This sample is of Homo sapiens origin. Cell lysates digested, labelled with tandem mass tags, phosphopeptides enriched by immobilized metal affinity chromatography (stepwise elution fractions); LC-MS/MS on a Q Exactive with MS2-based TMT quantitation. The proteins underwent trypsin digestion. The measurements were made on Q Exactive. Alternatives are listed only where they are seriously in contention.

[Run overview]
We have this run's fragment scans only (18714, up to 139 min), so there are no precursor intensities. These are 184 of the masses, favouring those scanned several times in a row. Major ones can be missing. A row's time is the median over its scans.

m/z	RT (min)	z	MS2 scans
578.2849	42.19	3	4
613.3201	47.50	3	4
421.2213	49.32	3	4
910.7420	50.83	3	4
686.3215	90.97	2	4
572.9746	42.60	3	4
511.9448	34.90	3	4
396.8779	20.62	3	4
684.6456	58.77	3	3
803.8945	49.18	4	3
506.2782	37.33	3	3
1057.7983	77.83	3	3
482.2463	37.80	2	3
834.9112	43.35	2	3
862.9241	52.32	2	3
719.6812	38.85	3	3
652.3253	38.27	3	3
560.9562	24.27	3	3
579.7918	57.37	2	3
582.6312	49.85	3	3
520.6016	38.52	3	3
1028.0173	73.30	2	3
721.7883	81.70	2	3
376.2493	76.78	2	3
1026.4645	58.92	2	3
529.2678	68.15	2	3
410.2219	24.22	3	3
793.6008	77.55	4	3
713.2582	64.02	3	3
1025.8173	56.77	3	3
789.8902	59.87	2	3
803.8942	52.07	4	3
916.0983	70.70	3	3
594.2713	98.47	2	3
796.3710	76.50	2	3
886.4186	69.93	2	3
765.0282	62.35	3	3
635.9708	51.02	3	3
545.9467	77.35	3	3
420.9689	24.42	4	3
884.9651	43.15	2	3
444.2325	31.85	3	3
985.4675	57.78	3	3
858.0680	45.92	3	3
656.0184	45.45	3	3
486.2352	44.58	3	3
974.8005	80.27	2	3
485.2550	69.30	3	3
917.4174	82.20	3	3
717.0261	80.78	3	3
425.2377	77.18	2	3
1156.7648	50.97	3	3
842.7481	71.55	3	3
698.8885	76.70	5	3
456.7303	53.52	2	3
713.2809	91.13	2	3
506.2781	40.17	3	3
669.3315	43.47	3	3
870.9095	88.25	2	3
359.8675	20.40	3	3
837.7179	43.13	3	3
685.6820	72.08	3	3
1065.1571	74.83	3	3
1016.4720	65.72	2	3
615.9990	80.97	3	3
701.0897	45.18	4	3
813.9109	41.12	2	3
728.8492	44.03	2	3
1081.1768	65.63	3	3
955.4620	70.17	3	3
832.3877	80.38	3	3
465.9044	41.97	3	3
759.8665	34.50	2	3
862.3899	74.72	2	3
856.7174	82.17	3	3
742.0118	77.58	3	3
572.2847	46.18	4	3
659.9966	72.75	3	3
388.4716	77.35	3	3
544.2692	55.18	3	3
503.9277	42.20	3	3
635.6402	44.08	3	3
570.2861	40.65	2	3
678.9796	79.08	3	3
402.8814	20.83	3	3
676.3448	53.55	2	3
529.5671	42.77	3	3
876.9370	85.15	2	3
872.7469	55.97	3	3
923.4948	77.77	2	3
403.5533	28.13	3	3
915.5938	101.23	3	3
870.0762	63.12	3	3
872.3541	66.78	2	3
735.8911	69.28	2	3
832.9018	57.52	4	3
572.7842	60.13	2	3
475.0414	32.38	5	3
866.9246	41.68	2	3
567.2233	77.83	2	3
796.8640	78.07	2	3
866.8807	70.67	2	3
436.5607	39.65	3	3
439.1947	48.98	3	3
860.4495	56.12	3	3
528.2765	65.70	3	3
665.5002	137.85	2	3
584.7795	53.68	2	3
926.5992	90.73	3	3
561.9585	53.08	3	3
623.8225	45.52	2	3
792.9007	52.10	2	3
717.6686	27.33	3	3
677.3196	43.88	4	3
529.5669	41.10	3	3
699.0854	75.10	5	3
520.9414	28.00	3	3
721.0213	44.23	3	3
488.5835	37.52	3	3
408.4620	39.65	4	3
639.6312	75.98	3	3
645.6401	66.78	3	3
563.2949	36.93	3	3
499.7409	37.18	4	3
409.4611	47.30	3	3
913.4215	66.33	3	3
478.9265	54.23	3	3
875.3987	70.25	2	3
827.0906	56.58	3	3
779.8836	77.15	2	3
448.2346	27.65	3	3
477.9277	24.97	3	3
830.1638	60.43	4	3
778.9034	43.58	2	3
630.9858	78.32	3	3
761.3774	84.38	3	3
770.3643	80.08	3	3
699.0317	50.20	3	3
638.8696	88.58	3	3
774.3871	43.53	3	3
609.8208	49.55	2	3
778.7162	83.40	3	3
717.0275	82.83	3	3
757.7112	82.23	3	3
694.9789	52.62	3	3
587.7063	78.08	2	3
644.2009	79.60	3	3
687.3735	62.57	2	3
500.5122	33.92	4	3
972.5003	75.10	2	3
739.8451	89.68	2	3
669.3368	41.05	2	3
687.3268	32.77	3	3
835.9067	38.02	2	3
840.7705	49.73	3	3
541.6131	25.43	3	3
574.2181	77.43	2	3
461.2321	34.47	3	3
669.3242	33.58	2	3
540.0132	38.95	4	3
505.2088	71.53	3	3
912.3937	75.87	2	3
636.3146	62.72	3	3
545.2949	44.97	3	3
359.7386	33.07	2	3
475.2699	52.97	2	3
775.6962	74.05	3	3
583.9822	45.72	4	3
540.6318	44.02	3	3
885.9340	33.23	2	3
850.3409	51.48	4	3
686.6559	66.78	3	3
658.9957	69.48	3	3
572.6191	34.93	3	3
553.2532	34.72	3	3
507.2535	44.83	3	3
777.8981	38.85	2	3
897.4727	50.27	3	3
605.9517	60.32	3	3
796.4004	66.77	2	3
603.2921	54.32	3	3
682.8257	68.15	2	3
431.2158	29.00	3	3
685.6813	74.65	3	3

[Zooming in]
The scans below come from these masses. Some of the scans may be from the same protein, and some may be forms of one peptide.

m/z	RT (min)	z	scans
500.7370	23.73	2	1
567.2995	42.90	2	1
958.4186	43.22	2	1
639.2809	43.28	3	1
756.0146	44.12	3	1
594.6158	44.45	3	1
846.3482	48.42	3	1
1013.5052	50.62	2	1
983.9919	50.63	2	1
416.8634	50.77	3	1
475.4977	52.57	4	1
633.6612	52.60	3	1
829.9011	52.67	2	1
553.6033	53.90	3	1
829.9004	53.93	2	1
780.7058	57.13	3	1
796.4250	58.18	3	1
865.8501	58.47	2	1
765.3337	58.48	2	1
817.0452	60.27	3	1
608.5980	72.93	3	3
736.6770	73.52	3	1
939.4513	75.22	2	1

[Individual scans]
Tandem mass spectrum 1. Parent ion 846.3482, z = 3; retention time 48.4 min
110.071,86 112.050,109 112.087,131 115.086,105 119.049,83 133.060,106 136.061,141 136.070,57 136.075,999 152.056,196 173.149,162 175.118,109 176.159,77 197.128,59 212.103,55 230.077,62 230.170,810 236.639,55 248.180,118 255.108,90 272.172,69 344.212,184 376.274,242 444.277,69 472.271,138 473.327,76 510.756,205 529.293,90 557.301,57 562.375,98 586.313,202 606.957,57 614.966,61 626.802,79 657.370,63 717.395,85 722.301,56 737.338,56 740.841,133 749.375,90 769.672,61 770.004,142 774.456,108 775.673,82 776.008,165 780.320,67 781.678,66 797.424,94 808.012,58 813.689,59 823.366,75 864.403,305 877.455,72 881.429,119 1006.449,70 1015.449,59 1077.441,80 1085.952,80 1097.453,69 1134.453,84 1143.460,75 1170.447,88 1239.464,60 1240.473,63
Likeliest peptide: (+229.16)-NQGGYDRYS(+79.97)GGNYRDNYDN
Posterior probability: 95%
From: RNA-binding protein 3 (RBM3, P98179)
Fragment matches:
- 112.087: immonium R-NH3
- 133.060: y1
- 136.075: immonium Y
- 230.077: y2-H2O
- 230.170: intact tag
- 344.212: b1
- 444.277: a2
- 472.271: b2
- 510.756: b7²⁺
- 529.293: b3
- 586.313: b4
- 626.802: b9-H3PO4²⁺
- 740.841: b12-H3PO4²⁺
- 749.375: b5
- 813.689: precursor-H3PO4³⁺
- 864.403: b6
- 1170.447: y10-NH3

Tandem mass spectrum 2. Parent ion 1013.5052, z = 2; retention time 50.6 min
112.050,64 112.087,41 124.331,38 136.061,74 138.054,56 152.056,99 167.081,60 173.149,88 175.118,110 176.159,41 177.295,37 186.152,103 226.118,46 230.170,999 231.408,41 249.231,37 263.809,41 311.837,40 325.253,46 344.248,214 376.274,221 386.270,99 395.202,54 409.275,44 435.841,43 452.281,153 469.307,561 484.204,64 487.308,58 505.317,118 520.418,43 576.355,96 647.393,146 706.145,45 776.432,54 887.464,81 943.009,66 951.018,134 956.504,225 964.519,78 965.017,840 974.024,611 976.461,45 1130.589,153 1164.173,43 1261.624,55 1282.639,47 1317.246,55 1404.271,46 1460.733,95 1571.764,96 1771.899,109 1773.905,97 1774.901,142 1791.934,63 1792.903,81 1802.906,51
Likeliest peptide: (+229.16)-RT(+79.97)PTMPQEEAAEK(+229.16)
Posterior probability: 95%
From: a variant or close relative of Cyclin-dependent kinase 12 (CDK12, Q9NYV4)
Fragment matches:
- 112.087: immonium R-NH3
- 230.170: intact tag
- 376.274: y1
- 386.270: b1
- 469.307: b2-H3PO4
- 484.204: internal PQEE
- 487.308: y2-H2O
- 505.317: y2
- 576.355: y3
- 647.393: y4
- 776.432: y5
- 887.464: y6-H2O
- 964.519: precursor-H3PO4²⁺
- 1130.589: y8
- 1261.624: y9

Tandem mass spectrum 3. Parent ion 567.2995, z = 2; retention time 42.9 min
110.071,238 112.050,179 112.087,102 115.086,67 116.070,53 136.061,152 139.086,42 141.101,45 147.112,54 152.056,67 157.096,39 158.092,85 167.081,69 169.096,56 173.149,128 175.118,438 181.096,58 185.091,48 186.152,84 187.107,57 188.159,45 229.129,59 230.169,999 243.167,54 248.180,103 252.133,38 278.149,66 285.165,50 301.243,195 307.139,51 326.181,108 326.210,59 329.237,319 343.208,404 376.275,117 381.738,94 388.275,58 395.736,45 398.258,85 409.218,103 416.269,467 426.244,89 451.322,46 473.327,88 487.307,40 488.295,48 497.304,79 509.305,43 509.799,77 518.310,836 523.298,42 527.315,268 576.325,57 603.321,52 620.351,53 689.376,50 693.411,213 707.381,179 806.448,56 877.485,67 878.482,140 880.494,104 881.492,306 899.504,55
Likeliest peptide: (+229.16)-VSPPT(+79.97)PAR
Posterior probability: 99%
From: Histone acetyltransferase KAT8 (KAT8, Q9H7Z6)
Fragment matches:
- 112.087: immonium R-NH3
- 141.101: internal PA-CO
- 157.096: internal SP-CO
- 158.092: y1-NH3
- 167.081: internal SP-H2O
- 169.096: internal PA
- 175.118: y1
- 185.091: internal SP
- 229.129: y2-NH3
- 230.169: intact tag
- 301.243: a1
- 326.181: y3-NH3
- 329.237: b1
- 343.208: y3
- 388.275: a2
- 398.258: b2-H2O
- 416.269: b2
- 426.244: y4-H3PO4
- 518.310: precursor-H3PO4²⁺
- 523.298: y5-H3PO4
- 620.351: y6-H3PO4
- 693.411: b5-H3PO4
- 707.381: y7-H3PO4

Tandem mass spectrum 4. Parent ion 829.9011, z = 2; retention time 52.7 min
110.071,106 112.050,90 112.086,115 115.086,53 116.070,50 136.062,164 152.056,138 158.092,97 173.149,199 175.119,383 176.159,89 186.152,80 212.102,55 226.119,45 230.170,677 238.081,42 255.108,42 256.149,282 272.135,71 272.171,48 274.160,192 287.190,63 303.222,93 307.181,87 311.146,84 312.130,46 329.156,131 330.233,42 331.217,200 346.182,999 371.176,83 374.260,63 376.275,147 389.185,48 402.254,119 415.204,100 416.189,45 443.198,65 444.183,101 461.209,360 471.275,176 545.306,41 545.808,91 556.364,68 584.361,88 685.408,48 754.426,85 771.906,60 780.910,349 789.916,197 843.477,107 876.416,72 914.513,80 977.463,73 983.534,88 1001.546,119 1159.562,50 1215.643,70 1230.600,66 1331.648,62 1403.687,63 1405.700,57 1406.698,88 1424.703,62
Likeliest peptide: (+229.16)-TAS(+79.97)LTSAASVDGNR
Posterior probability: 98%
From: Protein NDRG2 (NDRG2, Q9UN36)
Fragment matches:
- 112.086: immonium R-NH3
- 158.092: y1-NH3
- 175.119: y1
- 230.170: intact tag
- 272.135: y2-NH3
- 303.222: a1
- 329.156: y3-NH3
- 331.217: b1
- 346.182: y3
- 374.260: a2
- 402.254: b2
- 443.198: y4-H2O
- 444.183: y4-NH3
- 461.209: y4
- 471.275: b3-H3PO4
- 584.361: b4-H3PO4
- 685.408: b5-H3PO4
- 780.910: precursor-H3PO4²⁺
- 843.477: b7-H3PO4
- 876.416: y9
- 914.513: b8-H3PO4
- 977.463: y10
- 1001.546: b9-H3PO4
- 1159.562: y12-H3PO4
- 1215.643: b11-H3PO4
- 1230.600: y13-H3PO4

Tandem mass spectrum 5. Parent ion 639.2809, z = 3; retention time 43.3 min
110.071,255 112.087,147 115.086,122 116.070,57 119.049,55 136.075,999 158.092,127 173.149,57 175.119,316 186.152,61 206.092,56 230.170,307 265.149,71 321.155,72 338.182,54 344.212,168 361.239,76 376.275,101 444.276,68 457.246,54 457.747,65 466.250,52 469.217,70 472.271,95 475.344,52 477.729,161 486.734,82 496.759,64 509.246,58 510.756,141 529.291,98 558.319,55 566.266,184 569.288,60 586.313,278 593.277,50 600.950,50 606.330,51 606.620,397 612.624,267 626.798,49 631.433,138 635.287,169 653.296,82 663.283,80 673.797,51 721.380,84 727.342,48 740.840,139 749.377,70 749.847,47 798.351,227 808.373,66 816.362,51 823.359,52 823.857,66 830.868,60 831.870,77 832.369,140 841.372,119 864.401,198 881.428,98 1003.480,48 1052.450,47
Against scan 1, this peptide measures about 621.20 Da lighter. The peaks in common include that scan's b1, b2, b3, b4, b5, b6 and b7²⁺.
Likeliest peptide: (+229.16)-NQGGYDRYS(+79.97)GGNYR
Posterior probability: 99%
From: RNA-binding protein 3 (RBM3, P98179)
Fragment matches:
- 112.087: immonium R-NH3
- 136.075: immonium Y
- 158.092: y1-NH3
- 175.119: y1
- 230.170: intact tag
- 321.155: y2-NH3
- 338.182: y2
- 344.212: b1
- 444.276: a2
- 472.271: b2
- 477.729: y8-H3PO4²⁺
- 509.246: y4
- 510.756: b7²⁺
- 529.291: b3
- 558.319: a4
- 566.266: y5
- 569.288: b4-NH3
- 586.313: b4
- 606.620: precursor-H3PO4³⁺
- 626.798: b9-H3PO4²⁺
- 635.287: y6-H3PO4
- 673.797: y12-H3PO4²⁺
- 721.380: a5
- 740.840: b12-H3PO4²⁺
- 749.377: b5
- 798.351: y7-H3PO4
- 864.401: b6
- 1003.480: b7-NH3

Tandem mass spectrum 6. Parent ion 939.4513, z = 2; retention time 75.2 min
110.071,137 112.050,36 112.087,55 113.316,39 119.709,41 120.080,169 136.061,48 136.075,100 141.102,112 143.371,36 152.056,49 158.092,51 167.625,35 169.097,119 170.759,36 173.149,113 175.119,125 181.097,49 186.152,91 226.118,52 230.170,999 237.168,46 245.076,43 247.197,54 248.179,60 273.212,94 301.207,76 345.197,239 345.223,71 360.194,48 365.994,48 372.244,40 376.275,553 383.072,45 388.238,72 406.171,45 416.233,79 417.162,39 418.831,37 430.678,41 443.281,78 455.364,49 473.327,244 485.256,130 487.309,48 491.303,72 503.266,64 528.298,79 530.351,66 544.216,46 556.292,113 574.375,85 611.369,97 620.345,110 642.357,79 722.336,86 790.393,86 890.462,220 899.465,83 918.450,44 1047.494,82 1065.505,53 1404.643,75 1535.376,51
Likeliest peptide: no confident match

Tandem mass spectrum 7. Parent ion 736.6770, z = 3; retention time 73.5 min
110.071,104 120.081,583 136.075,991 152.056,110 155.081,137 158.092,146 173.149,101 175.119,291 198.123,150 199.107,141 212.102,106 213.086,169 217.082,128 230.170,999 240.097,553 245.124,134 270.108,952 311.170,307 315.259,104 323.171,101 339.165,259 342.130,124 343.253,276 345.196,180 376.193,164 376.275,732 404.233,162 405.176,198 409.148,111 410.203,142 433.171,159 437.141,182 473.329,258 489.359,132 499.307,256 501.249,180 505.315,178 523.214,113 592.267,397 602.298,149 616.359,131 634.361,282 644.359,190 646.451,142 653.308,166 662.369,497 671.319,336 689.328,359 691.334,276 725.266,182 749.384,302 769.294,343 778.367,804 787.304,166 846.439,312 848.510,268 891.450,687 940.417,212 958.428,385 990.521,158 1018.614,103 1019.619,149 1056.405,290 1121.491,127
Likeliest peptide: (+229.16)-ISS(+79.97)YPEDNFPDEEK(+229.16)
Posterior probability: 75%
Competing matches: (+229.16)-IS(+79.97)SYPEDNFPDEEK(+229.16) 20%
The fragments leave the site open.
From: Mitogen-activated protein kinase kinase kinase kinase 5 (MAP4K5, Q9Y4K4)
Fragment matches for the leading candidate:
- 120.081: immonium F
- 136.075: immonium Y
- 230.170: intact tag
- 315.259: a1
- 342.130: internal PED
- 343.253: b1
- 376.275: y1
- 499.307: b3-H3PO4
- 505.315: y2
- 634.361: y3
- 662.369: b4-H3PO4
- 749.384: y4
- 846.439: y5

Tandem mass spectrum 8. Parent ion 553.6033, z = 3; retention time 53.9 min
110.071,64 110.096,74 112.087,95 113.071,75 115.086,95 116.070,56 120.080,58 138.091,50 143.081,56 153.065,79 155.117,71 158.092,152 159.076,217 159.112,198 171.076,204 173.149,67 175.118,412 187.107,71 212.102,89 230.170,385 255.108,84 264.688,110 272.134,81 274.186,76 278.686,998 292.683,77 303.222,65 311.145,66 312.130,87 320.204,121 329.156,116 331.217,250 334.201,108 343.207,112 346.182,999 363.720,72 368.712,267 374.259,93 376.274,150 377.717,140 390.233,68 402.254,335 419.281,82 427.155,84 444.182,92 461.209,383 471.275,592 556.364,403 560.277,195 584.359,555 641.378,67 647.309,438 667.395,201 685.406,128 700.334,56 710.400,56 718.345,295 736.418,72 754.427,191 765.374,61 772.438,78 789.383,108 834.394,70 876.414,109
Same neutral mass as scan 4, at another charge. Shared peaks include scan 4's b1, b2, y1, y3, y4 and y9.
Likeliest peptide: (+229.16)-TAS(+79.97)LTSAASVDGNR
Posterior probability: 99%
From: Protein NDRG2 (NDRG2, Q9UN36)
Fragment matches:
- 112.087: immonium R-NH3
- 115.086: internal AA-CO
- 143.081: internal AA
- 158.092: y1-NH3
- 159.076: internal SA
- 159.112: internal SV-CO
- 175.118: y1
- 187.107: internal SV
- 230.170: intact tag
- 272.134: y2-NH3
- 303.222: a1
- 329.156: y3-NH3
- 331.217: b1
- 346.182: y3
- 374.259: a2
- 402.254: b2
- 444.182: y4-NH3
- 461.209: y4
- 471.275: b3-H3PO4
- 560.277: y5
- 584.359: b4-H3PO4
- 647.309: y6
- 685.406: b5-H3PO4
- 700.334: y7-H2O
- 718.345: y7
- 765.374: b5-H2O
- 772.438: b6-H3PO4
- 789.383: y8
- 876.414: y9

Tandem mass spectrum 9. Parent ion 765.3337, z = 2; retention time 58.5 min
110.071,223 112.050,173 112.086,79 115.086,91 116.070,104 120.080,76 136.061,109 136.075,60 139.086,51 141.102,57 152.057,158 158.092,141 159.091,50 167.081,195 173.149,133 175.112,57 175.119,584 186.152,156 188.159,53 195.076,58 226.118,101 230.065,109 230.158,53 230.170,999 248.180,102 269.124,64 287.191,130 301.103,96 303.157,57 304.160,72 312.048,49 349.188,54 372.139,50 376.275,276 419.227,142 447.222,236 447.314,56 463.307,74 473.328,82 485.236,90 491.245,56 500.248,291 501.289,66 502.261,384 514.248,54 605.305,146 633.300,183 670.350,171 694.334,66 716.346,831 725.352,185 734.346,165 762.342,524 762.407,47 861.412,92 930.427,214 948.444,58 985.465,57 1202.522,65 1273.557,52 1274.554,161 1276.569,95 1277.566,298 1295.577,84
Likeliest peptide: (+229.16)-GC(+57.02)WEVS(+79.97)PTER
Posterior probability: 99%
From: Abnormal spindle-like microcephaly-associated protein (ASPM, Q8IZT6)
Fragment matches:
- 112.086: immonium R-NH3
- 158.092: y1-NH3
- 159.091: immonium W
- 175.119: y1
- 230.170: intact tag
- 287.191: b1
- 304.160: y2
- 419.227: a2
- 447.222: b2
- 485.236: y4-NH3
- 502.261: y4
- 605.305: a3
- 633.300: b3
- 670.350: y6-H3PO4
- 716.346: precursor-H3PO4²⁺
- 734.346: a4
- 762.342: b4
- 861.412: b5
- 930.427: b6-H3PO4
- 985.465: y8-H3PO4

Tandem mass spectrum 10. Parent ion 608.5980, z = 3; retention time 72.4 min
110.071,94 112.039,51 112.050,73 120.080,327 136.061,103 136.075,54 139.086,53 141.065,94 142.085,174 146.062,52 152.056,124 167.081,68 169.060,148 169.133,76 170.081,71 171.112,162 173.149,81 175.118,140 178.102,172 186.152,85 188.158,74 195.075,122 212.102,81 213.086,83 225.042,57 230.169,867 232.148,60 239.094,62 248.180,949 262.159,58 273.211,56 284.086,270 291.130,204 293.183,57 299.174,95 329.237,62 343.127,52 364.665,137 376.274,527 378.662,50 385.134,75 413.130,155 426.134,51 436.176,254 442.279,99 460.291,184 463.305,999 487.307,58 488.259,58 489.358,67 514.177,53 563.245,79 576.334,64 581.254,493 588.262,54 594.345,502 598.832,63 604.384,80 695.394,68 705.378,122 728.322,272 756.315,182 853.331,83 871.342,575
Likeliest peptide: unknown

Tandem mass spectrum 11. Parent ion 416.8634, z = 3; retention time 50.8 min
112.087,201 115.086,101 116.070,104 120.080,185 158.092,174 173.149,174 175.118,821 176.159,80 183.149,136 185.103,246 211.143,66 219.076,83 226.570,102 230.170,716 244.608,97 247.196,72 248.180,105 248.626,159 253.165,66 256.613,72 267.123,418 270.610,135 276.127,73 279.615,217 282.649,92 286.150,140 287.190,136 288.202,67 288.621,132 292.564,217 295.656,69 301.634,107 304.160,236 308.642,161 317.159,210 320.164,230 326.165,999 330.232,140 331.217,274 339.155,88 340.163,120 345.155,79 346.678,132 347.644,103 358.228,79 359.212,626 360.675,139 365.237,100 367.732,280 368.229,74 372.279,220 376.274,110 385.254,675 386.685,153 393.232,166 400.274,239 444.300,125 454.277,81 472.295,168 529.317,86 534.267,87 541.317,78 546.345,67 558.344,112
Likeliest peptide: unidentified

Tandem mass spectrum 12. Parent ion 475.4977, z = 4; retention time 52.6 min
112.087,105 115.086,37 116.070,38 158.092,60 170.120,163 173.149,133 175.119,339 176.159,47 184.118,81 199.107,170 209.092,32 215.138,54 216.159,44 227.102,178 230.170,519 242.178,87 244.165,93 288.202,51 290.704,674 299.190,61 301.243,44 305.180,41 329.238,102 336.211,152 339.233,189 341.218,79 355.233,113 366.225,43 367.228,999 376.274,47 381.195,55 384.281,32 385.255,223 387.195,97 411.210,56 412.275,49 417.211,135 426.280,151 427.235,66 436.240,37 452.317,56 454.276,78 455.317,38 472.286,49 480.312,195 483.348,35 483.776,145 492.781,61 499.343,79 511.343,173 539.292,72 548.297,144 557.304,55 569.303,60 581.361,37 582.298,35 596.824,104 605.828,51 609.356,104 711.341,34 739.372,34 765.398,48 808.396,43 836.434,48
Likeliest peptide: (+229.16)-HIEPELAGRDS(+79.97)PIR
Posterior probability: 99%
From: Vacuolar fusion protein CCZ1 homolog (CCZ1, P86791)
Fragment matches:
- 112.087: immonium R-NH3
- 158.092: y1-NH3
- 175.119: y1
- 184.118: b1²⁺
- 230.170: intact tag
- 288.202: y2
- 305.180: b3²⁺
- 339.233: a1
- 367.228: b1
- 385.255: y3
- 427.235: y8-H3PO4²⁺
- 452.317: a2
- 454.276: y4-H3PO4
- 480.312: b2
- 483.776: y9-H3PO4²⁺
- 548.297: y10-H3PO4²⁺
- 569.303: y5-H3PO4
- 581.361: a3
- 596.824: y11-H3PO4²⁺
- 609.356: b3

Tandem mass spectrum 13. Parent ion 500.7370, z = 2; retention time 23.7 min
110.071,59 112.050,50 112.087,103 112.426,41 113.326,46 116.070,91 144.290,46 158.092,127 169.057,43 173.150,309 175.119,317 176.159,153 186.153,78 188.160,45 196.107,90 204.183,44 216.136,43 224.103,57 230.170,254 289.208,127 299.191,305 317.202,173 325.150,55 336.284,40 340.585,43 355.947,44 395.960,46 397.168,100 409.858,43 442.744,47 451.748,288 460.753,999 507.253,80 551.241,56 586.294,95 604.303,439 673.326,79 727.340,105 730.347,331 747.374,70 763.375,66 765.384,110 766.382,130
Likeliest peptide: (+229.16)-S(+79.97)PGSTSR
Posterior probability: 98%
From: Cyclin-dependent kinase 12 (CDK12, Q9NYV4)
Fragment matches:
- 112.087: immonium R-NH3
- 158.092: y1-NH3
- 175.119: y1
- 230.170: intact tag
- 397.168: b1
- 451.748: precursor-H3PO4²⁺
- 507.253: y5
- 551.241: b3
- 586.294: y6-H2O
- 604.303: y6

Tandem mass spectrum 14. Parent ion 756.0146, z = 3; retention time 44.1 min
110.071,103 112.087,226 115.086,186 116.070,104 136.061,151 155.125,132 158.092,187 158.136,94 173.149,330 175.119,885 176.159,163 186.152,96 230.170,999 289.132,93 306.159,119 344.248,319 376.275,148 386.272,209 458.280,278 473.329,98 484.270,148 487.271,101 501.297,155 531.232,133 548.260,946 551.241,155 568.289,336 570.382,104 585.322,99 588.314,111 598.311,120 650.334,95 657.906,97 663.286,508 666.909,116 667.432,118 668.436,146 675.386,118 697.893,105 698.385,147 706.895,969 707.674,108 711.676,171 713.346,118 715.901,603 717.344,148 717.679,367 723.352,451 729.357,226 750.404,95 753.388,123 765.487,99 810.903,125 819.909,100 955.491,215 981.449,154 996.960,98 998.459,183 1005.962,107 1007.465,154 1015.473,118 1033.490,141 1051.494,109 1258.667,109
Likeliest peptide: (+229.16)-RDNS(+79.97)SFDK(+229.16)DDNQMR
Posterior probability: 50%
Competing matches: (+229.16)-RDNSS(+79.97)FDK(+229.16)DDNQMR 45%
The fragments leave the site open.
From: R3H domain-containing protein 1 (R3HDM1, Q15032)
Fragment matches for the leading candidate:
- 112.087: immonium R-NH3
- 158.092: y1-NH3
- 175.119: y1
- 230.170: intact tag
- 289.132: y2-NH3
- 306.159: y2
- 386.272: b1
- 484.270: b2-NH3
- 501.297: b2
- 531.232: y4-NH3
- 548.260: y4
- 568.289: y7²⁺
- 588.314: internal DK(+229.16)D
- 598.311: b3-NH3
- 663.286: y5
- 723.352: precursor-H3PO4³⁺
- 753.388: b9-H3PO4²⁺
- 810.903: b10-H3PO4²⁺
- 1033.490: b7-H3PO4

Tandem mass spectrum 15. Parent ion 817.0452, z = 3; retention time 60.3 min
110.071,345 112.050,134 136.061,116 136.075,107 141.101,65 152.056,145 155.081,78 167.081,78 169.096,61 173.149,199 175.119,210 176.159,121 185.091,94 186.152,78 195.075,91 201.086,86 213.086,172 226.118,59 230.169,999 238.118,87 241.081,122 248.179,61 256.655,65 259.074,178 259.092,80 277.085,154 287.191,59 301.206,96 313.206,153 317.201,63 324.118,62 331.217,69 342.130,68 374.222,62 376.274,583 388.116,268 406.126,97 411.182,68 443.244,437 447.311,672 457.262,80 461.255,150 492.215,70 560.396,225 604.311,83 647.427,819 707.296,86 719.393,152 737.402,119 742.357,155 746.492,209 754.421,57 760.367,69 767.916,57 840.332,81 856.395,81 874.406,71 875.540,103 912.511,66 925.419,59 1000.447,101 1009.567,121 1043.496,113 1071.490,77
Likeliest peptide: (+229.16)-SGS(+79.97)PSDNSGAEEM(+15.99)EVSLAK(+229.16)
Posterior probability: 40%
Competing matches: (+229.16)-SGSPSDNS(+79.97)GAEEM(+15.99)EVSLAK(+229.16) 35%; (+229.16)-SGSPS(+79.97)DNSGAEEM(+15.99)EVSLAK(+229.16) 20%
The fragments leave the site open.
From: RAC-alpha serine/threonine-protein kinase (AKT1, P31749)
Fragment matches for the leading candidate:
- 230.169: intact tag
- 317.201: b1
- 374.222: b2
- 376.274: y1
- 388.116: internal EEM(+15.99)-H2O
- 406.126: internal EEM(+15.99)
- 443.244: b3-H3PO4
- 447.311: y2
- 560.396: y3
- 647.427: y4
- 707.296: b5-H2O
- 742.357: b6-H3PO4
- 746.492: y5
- 840.332: b6
- 856.395: b7-H3PO4
- 875.540: y6
- 1000.447: b9-H3PO4
- 1071.490: b10-H3PO4

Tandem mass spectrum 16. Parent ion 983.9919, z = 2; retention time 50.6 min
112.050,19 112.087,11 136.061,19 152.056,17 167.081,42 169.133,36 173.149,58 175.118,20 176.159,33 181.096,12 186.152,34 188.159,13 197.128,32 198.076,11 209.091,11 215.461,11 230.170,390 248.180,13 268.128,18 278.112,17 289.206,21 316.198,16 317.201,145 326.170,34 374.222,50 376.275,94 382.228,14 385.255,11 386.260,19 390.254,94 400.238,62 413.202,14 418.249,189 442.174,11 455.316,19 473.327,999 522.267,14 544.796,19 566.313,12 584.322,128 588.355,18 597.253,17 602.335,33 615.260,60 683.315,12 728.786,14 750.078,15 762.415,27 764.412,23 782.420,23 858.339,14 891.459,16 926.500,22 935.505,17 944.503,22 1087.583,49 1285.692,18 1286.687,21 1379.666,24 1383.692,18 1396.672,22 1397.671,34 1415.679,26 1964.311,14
Likeliest peptide: (+229.16)-STPSPT(+79.97)PVESSDPK(+229.16)
Posterior probability: 70%
Competing matches: (+229.16)-STPS(+79.97)PTPVESSDPK(+229.16) 25%
The fragments leave the site open.
From: Zinc finger protein 358 (ZNF358, Q9NW07)
Fragment matches for the leading candidate:
- 169.133: internal PV-CO
- 197.128: internal PV
- 230.170: intact tag
- 289.206: a1
- 317.201: b1
- 326.170: internal PVE
- 376.275: y1
- 390.254: a2
- 400.238: b2-H2O
- 413.202: internal PVES
- 418.249: b2
- 455.316: y2-H2O
- 473.327: y2
- 584.322: b4-H2O
- 588.355: y3
- 602.335: b4
- 615.260: internal PVESSD
- 762.415: y5
- 782.420: b6-H3PO4
- 891.459: y6
- 1087.583: y8
- 1396.672: b12-H3PO4
- 1397.671: b12-H3PO4+i

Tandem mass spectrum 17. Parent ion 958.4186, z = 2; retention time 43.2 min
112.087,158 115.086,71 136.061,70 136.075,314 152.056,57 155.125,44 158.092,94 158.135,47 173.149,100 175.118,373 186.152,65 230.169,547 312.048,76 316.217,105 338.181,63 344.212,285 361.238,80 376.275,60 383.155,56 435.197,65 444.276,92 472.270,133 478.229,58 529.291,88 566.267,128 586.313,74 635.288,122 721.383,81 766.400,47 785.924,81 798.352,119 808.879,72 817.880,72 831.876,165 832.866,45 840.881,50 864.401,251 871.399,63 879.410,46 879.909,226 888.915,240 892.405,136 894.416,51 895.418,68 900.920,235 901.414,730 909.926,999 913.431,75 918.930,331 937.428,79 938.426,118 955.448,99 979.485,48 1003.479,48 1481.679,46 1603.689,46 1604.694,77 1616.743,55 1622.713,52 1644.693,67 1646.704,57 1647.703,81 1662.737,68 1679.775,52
Same neutral mass as scan 5, at another charge and at about the same time. The peaks in common include that scan's b1, b2, b3, b4, b6, y1, y2 and y5.
Likeliest peptide: (+229.16)-NQGGYDRYS(+79.97)GGNYR
Posterior probability: 99%
From: RNA-binding protein 3 (RBM3, P98179)
Fragment matches:
- 112.087: immonium R-NH3
- 136.075: immonium Y
- 158.092: y1-NH3
- 175.118: y1
- 230.169: intact tag
- 316.217: a1
- 338.181: y2
- 344.212: b1
- 435.197: y3-NH3
- 444.276: a2
- 472.270: b2
- 529.291: b3
- 566.267: y5
- 586.313: b4
- 635.288: y6-H3PO4
- 798.352: y7-H3PO4
- 864.401: b6
- 1003.479: b7-NH3

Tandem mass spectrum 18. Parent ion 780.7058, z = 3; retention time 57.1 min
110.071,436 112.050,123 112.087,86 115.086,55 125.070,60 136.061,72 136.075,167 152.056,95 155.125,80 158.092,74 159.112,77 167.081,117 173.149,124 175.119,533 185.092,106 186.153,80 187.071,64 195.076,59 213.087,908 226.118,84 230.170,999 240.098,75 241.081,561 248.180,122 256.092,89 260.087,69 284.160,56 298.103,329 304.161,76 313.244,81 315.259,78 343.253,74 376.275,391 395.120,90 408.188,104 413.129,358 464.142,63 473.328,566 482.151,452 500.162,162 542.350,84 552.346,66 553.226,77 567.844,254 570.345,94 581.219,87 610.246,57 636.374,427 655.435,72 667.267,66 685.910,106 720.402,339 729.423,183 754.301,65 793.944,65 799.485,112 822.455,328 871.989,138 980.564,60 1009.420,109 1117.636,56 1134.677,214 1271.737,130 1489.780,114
Likeliest peptide: (+42.01)-S(+79.97)EGDSVGESVHGK(+229.16)PSVVYR
Posterior probability: 98%
From: Protein RER1 (RER1, O15258)
Fragment matches:
- 110.071: immonium H
- 112.087: immonium R-NH3
- 136.075: immonium Y
- 158.092: y1-NH3
- 167.081: internal PS-H2O
- 175.119: y1
- 185.092: internal PS
- 187.071: internal EG
- 230.170: intact tag
- 241.081: b2-H3PO4
- 260.087: internal GDS
- 284.160: internal PSV
- 298.103: b3-H3PO4
- 413.129: b4-H3PO4
- 500.162: b5-H3PO4
- 542.350: internal K(+229.16)PS
- 552.346: internal HGK(+229.16)
- 567.844: y8²⁺
- 636.374: y9²⁺
- 685.910: y10²⁺
- 720.402: y6
- 729.423: y11²⁺
- 793.944: y12²⁺
- 822.455: y13²⁺
- 871.989: y14²⁺
- 1134.677: y8
- 1271.737: y9

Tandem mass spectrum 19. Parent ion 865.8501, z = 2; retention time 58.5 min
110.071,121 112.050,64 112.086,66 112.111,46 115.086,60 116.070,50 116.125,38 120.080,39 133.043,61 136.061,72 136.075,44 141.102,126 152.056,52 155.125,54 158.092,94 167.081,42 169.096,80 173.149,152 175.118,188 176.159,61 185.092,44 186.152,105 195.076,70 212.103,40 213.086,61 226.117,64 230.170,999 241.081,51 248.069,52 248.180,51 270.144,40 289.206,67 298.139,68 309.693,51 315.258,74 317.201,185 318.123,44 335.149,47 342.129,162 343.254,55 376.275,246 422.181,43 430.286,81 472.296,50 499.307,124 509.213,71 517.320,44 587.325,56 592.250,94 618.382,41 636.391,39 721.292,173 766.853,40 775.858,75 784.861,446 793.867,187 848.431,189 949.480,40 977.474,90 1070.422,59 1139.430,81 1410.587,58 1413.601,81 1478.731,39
Likeliest peptide: (+229.16)-SLSFS(+79.97)DEM(+15.99)SSC(+57.02)R
Posterior probability: 75%
Competing matches: (+229.16)-SLS(+79.97)FSDEM(+15.99)SSC(+57.02)R 25%
The fragments leave the site open.
From: Protein FAM53B (FAM53B, Q14153)
Fragment matches for the leading candidate:
- 112.086: immonium R-NH3
- 120.080: immonium F
- 133.043: immonium C(cam)
- 158.092: y1-NH3
- 175.118: y1
- 230.170: intact tag
- 289.206: a1
- 317.201: b1
- 318.123: y2-NH3
- 335.149: y2
- 422.181: y3
- 430.286: b2
- 499.307: b3-H2O
- 509.213: y4
- 517.320: b3
- 592.250: y5-CH4SO
- 721.292: y6-CH4SO
- 848.431: b6-H3PO4
- 977.474: b7-H3PO4

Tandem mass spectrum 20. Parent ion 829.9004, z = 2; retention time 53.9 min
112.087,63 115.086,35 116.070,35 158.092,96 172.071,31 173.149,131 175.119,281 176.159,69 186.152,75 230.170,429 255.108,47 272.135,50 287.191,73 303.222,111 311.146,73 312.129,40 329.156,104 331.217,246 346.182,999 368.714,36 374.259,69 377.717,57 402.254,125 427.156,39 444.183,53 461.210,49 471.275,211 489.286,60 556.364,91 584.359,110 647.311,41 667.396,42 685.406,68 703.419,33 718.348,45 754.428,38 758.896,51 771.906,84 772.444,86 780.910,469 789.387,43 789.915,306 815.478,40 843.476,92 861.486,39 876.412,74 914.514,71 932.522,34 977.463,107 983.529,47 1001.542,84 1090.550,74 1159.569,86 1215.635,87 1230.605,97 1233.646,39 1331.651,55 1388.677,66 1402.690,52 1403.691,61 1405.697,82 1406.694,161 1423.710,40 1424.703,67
The same precursor as scan 4. The peaks in common include scan 4's b1, b2, y1, y3, y4, y9 and y10.
Likeliest peptide: (+229.16)-TAS(+79.97)LTSAASVDGNR
Posterior probability: 98%
From: Protein NDRG2 (NDRG2, Q9UN36)
Fragment matches:
- 112.087: immonium R-NH3
- 158.092: y1-NH3
- 172.071: internal GN
- 175.119: y1
- 230.170: intact tag
- 272.135: y2-NH3
- 303.222: a1
- 329.156: y3-NH3
- 331.217: b1
- 346.182: y3
- 374.259: a2
- 402.254: b2
- 444.183: y4-NH3
- 461.210: y4
- 471.275: b3-H3PO4
- 584.359: b4-H3PO4
- 647.311: y6
- 685.406: b5-H3PO4
- 718.348: y7
- 772.444: b6-H3PO4
- 780.910: precursor-H3PO4²⁺
- 789.387: y8
- 843.476: b7-H3PO4
- 876.412: y9
- 914.514: b8-H3PO4
- 977.463: y10
- 1001.542: b9-H3PO4
- 1090.550: y11
- 1159.569: y12-H3PO4
- 1215.635: b11-H3PO4
- 1230.605: y13-H3PO4

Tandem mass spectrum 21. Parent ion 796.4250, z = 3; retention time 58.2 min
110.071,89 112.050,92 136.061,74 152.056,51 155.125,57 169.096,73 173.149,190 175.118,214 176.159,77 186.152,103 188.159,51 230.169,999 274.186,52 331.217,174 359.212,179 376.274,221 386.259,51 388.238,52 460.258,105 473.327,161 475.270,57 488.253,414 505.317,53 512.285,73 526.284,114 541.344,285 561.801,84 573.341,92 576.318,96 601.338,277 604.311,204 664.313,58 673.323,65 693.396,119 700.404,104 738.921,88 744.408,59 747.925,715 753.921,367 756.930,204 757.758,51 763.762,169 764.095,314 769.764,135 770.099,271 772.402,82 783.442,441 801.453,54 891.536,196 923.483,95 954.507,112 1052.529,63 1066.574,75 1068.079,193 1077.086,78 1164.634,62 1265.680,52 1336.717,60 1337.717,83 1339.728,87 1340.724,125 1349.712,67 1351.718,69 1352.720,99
Likeliest peptide: (+229.16)-EEIVT(+79.97)PK(+229.16)ETETSEK(+229.16)
Posterior probability: 99%
From: Cyclin-dependent kinase 12 (CDK12, Q9NYV4)
Fragment matches:
- 230.169: intact tag
- 331.217: a1
- 359.212: b1
- 376.274: y1
- 460.258: a2
- 488.253: b2
- 505.317: y2
- 573.341: a3
- 601.338: b3
- 693.396: y4
- 700.404: b4
- 753.921: y9²⁺
- 763.762: precursor-H3PO4³⁺
- 764.095: precursor-H3PO4³⁺+i
- 783.442: b5-H3PO4
- 923.483: y6
- 1052.529: y7

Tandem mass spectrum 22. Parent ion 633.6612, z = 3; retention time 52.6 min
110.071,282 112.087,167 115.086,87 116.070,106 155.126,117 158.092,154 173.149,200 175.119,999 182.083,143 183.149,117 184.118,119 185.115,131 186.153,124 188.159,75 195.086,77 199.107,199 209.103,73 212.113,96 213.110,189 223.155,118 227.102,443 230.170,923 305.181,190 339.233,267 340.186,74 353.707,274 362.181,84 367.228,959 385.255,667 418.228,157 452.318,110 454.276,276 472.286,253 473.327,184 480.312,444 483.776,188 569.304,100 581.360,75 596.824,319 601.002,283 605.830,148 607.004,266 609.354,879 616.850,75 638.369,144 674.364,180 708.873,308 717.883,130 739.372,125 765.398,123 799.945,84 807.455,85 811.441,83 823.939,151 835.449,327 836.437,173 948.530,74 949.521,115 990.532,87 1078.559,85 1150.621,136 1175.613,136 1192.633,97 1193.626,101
Same neutral mass as scan 12, at another charge and at about the same time. Recurring here: that scan's b1, b1²⁺, b2, b3, b3²⁺, y1 and y3.
Likeliest peptide: (+229.16)-HIEPELAGRDS(+79.97)PIR
Posterior probability: 99%
From: Vacuolar fusion protein CCZ1 homolog (CCZ1, P86791)
Fragment matches:
- 110.071: immonium H
- 112.087: immonium R-NH3
- 158.092: y1-NH3
- 175.119: y1
- 184.118: b1²⁺
- 199.107: internal EP-CO
- 227.102: internal EP
- 230.170: intact tag
- 305.181: b3²⁺
- 339.233: a1
- 340.186: internal IEP
- 353.707: b4²⁺
- 367.228: b1
- 385.255: y3
- 418.228: b5²⁺
- 452.318: a2
- 454.276: y4-H3PO4
- 480.312: b2
- 483.776: y9-H3PO4²⁺
- 569.304: y5-H3PO4
- 581.360: a3
- 596.824: y11-H3PO4²⁺
- 601.002: precursor-H3PO4³⁺
- 609.354: b3
- 616.850: b9²⁺
- 674.364: b10²⁺
- 708.873: b11-H3PO4²⁺
- 717.883: y13-H3PO4²⁺
- 807.455: a5
- 835.449: b5
- 948.530: b6
- 1192.633: y11-H3PO4

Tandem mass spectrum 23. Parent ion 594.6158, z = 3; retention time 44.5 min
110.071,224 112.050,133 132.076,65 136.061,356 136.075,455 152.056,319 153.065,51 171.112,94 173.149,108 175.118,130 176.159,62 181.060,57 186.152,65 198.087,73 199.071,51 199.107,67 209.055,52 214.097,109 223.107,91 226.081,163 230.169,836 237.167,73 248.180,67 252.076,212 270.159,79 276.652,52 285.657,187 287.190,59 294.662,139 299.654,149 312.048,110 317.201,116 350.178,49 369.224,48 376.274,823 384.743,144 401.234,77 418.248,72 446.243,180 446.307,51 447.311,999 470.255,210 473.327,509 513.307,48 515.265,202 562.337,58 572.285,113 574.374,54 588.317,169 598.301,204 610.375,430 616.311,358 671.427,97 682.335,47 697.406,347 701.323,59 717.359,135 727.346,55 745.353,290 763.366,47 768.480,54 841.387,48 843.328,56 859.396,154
Likeliest peptide: (+229.16)-SES(+79.97)TENQSYAK(+229.16)
Posterior probability: 85%
Competing matches: (+229.16)-SEST(+79.97)ENQSYAK(+229.16) 15%
The fragments leave the site open.
From: Erbin (ERBIN, Q96RT1)
Fragment matches for the leading candidate:
- 136.075: immonium Y
- 230.169: intact tag
- 317.201: b1
- 376.274: y1
- 418.248: a2
- 446.243: b2
- 447.311: y2
- 470.255: y6²⁺
- 515.265: b3-H3PO4
- 610.375: y3
- 616.311: b4-H3PO4
- 697.406: y4
- 745.353: b5-H3PO4
- 843.328: b5
- 859.396: b6-H3PO4

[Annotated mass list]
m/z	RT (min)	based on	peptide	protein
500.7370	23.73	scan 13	(+229.16)-S(+79.97)PGSTSR	CDK12
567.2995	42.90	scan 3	(+229.16)-VSPPT(+79.97)PAR	KAT8
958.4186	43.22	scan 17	(+229.16)-NQGGYDRYS(+79.97)GGNYR	RBM3
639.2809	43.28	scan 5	(+229.16)-NQGGYDRYS(+79.97)GGNYR	RBM3
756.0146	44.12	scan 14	(+229.16)-RDNS(+79.97)SFDK(+229.16)DDNQMR (site uncertain)	R3HDM1
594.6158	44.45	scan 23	(+229.16)-SES(+79.97)TENQSYAK(+229.16) (site uncertain)	ERBIN
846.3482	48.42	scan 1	(+229.16)-NQGGYDRYS(+79.97)GGNYRDNYDN	RBM3
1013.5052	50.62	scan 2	(+229.16)-RT(+79.97)PTMPQEEAAEK(+229.16)	a variant or close relative of CDK12
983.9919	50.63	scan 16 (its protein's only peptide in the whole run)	(+229.16)-STPSPT(+79.97)PVESSDPK(+229.16) (site uncertain)	ZNF358 (rests on one peptide)
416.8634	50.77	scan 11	unassigned	-
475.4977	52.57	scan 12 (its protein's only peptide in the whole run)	(+229.16)-HIEPELAGRDS(+79.97)PIR	CCZ1 (rests on one peptide)
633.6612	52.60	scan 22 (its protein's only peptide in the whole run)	(+229.16)-HIEPELAGRDS(+79.97)PIR	CCZ1 (rests on one peptide)
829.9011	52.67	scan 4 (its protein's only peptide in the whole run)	(+229.16)-TAS(+79.97)LTSAASVDGNR	NDRG2 (rests on one peptide)
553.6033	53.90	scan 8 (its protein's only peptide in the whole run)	(+229.16)-TAS(+79.97)LTSAASVDGNR	NDRG2 (rests on one peptide)
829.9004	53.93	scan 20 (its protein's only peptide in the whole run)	(+229.16)-TAS(+79.97)LTSAASVDGNR	NDRG2 (rests on one peptide)
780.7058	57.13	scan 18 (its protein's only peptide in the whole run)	(+42.01)-S(+79.97)EGDSVGESVHGK(+229.16)PSVVYR	RER1 (rests on one peptide)
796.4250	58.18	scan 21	(+229.16)-EEIVT(+79.97)PK(+229.16)ETETSEK(+229.16)	CDK12
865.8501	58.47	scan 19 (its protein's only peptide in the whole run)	(+229.16)-SLSFS(+79.97)DEM(+15.99)SSC(+57.02)R (site uncertain)	FAM53B (rests on one peptide)
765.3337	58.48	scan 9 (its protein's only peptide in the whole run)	(+229.16)-GC(+57.02)WEVS(+79.97)PTER	ASPM (rests on one peptide)
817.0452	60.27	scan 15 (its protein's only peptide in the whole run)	(+229.16)-SGS(+79.97)PSDNSGAEEM(+15.99)EVSLAK(+229.16) (site uncertain)	AKT1 (rests on one peptide)
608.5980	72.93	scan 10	unassigned	-
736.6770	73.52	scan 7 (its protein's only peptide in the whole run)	(+229.16)-ISS(+79.97)YPEDNFPDEEK(+229.16) (site uncertain)	MAP4K5 (rests on one peptide)
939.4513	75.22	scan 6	unassigned	-

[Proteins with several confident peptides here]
- Scans 1, 5 and 17: 2 peptides of RNA-binding protein 3 (RBM3, P98179). These scans cover residues 139-157 of its 157 residues.
- Scans 2, 13 and 21: 3 peptides of Cyclin-dependent kinase 12 (CDK12, Q9NYV4) or of its close relatives.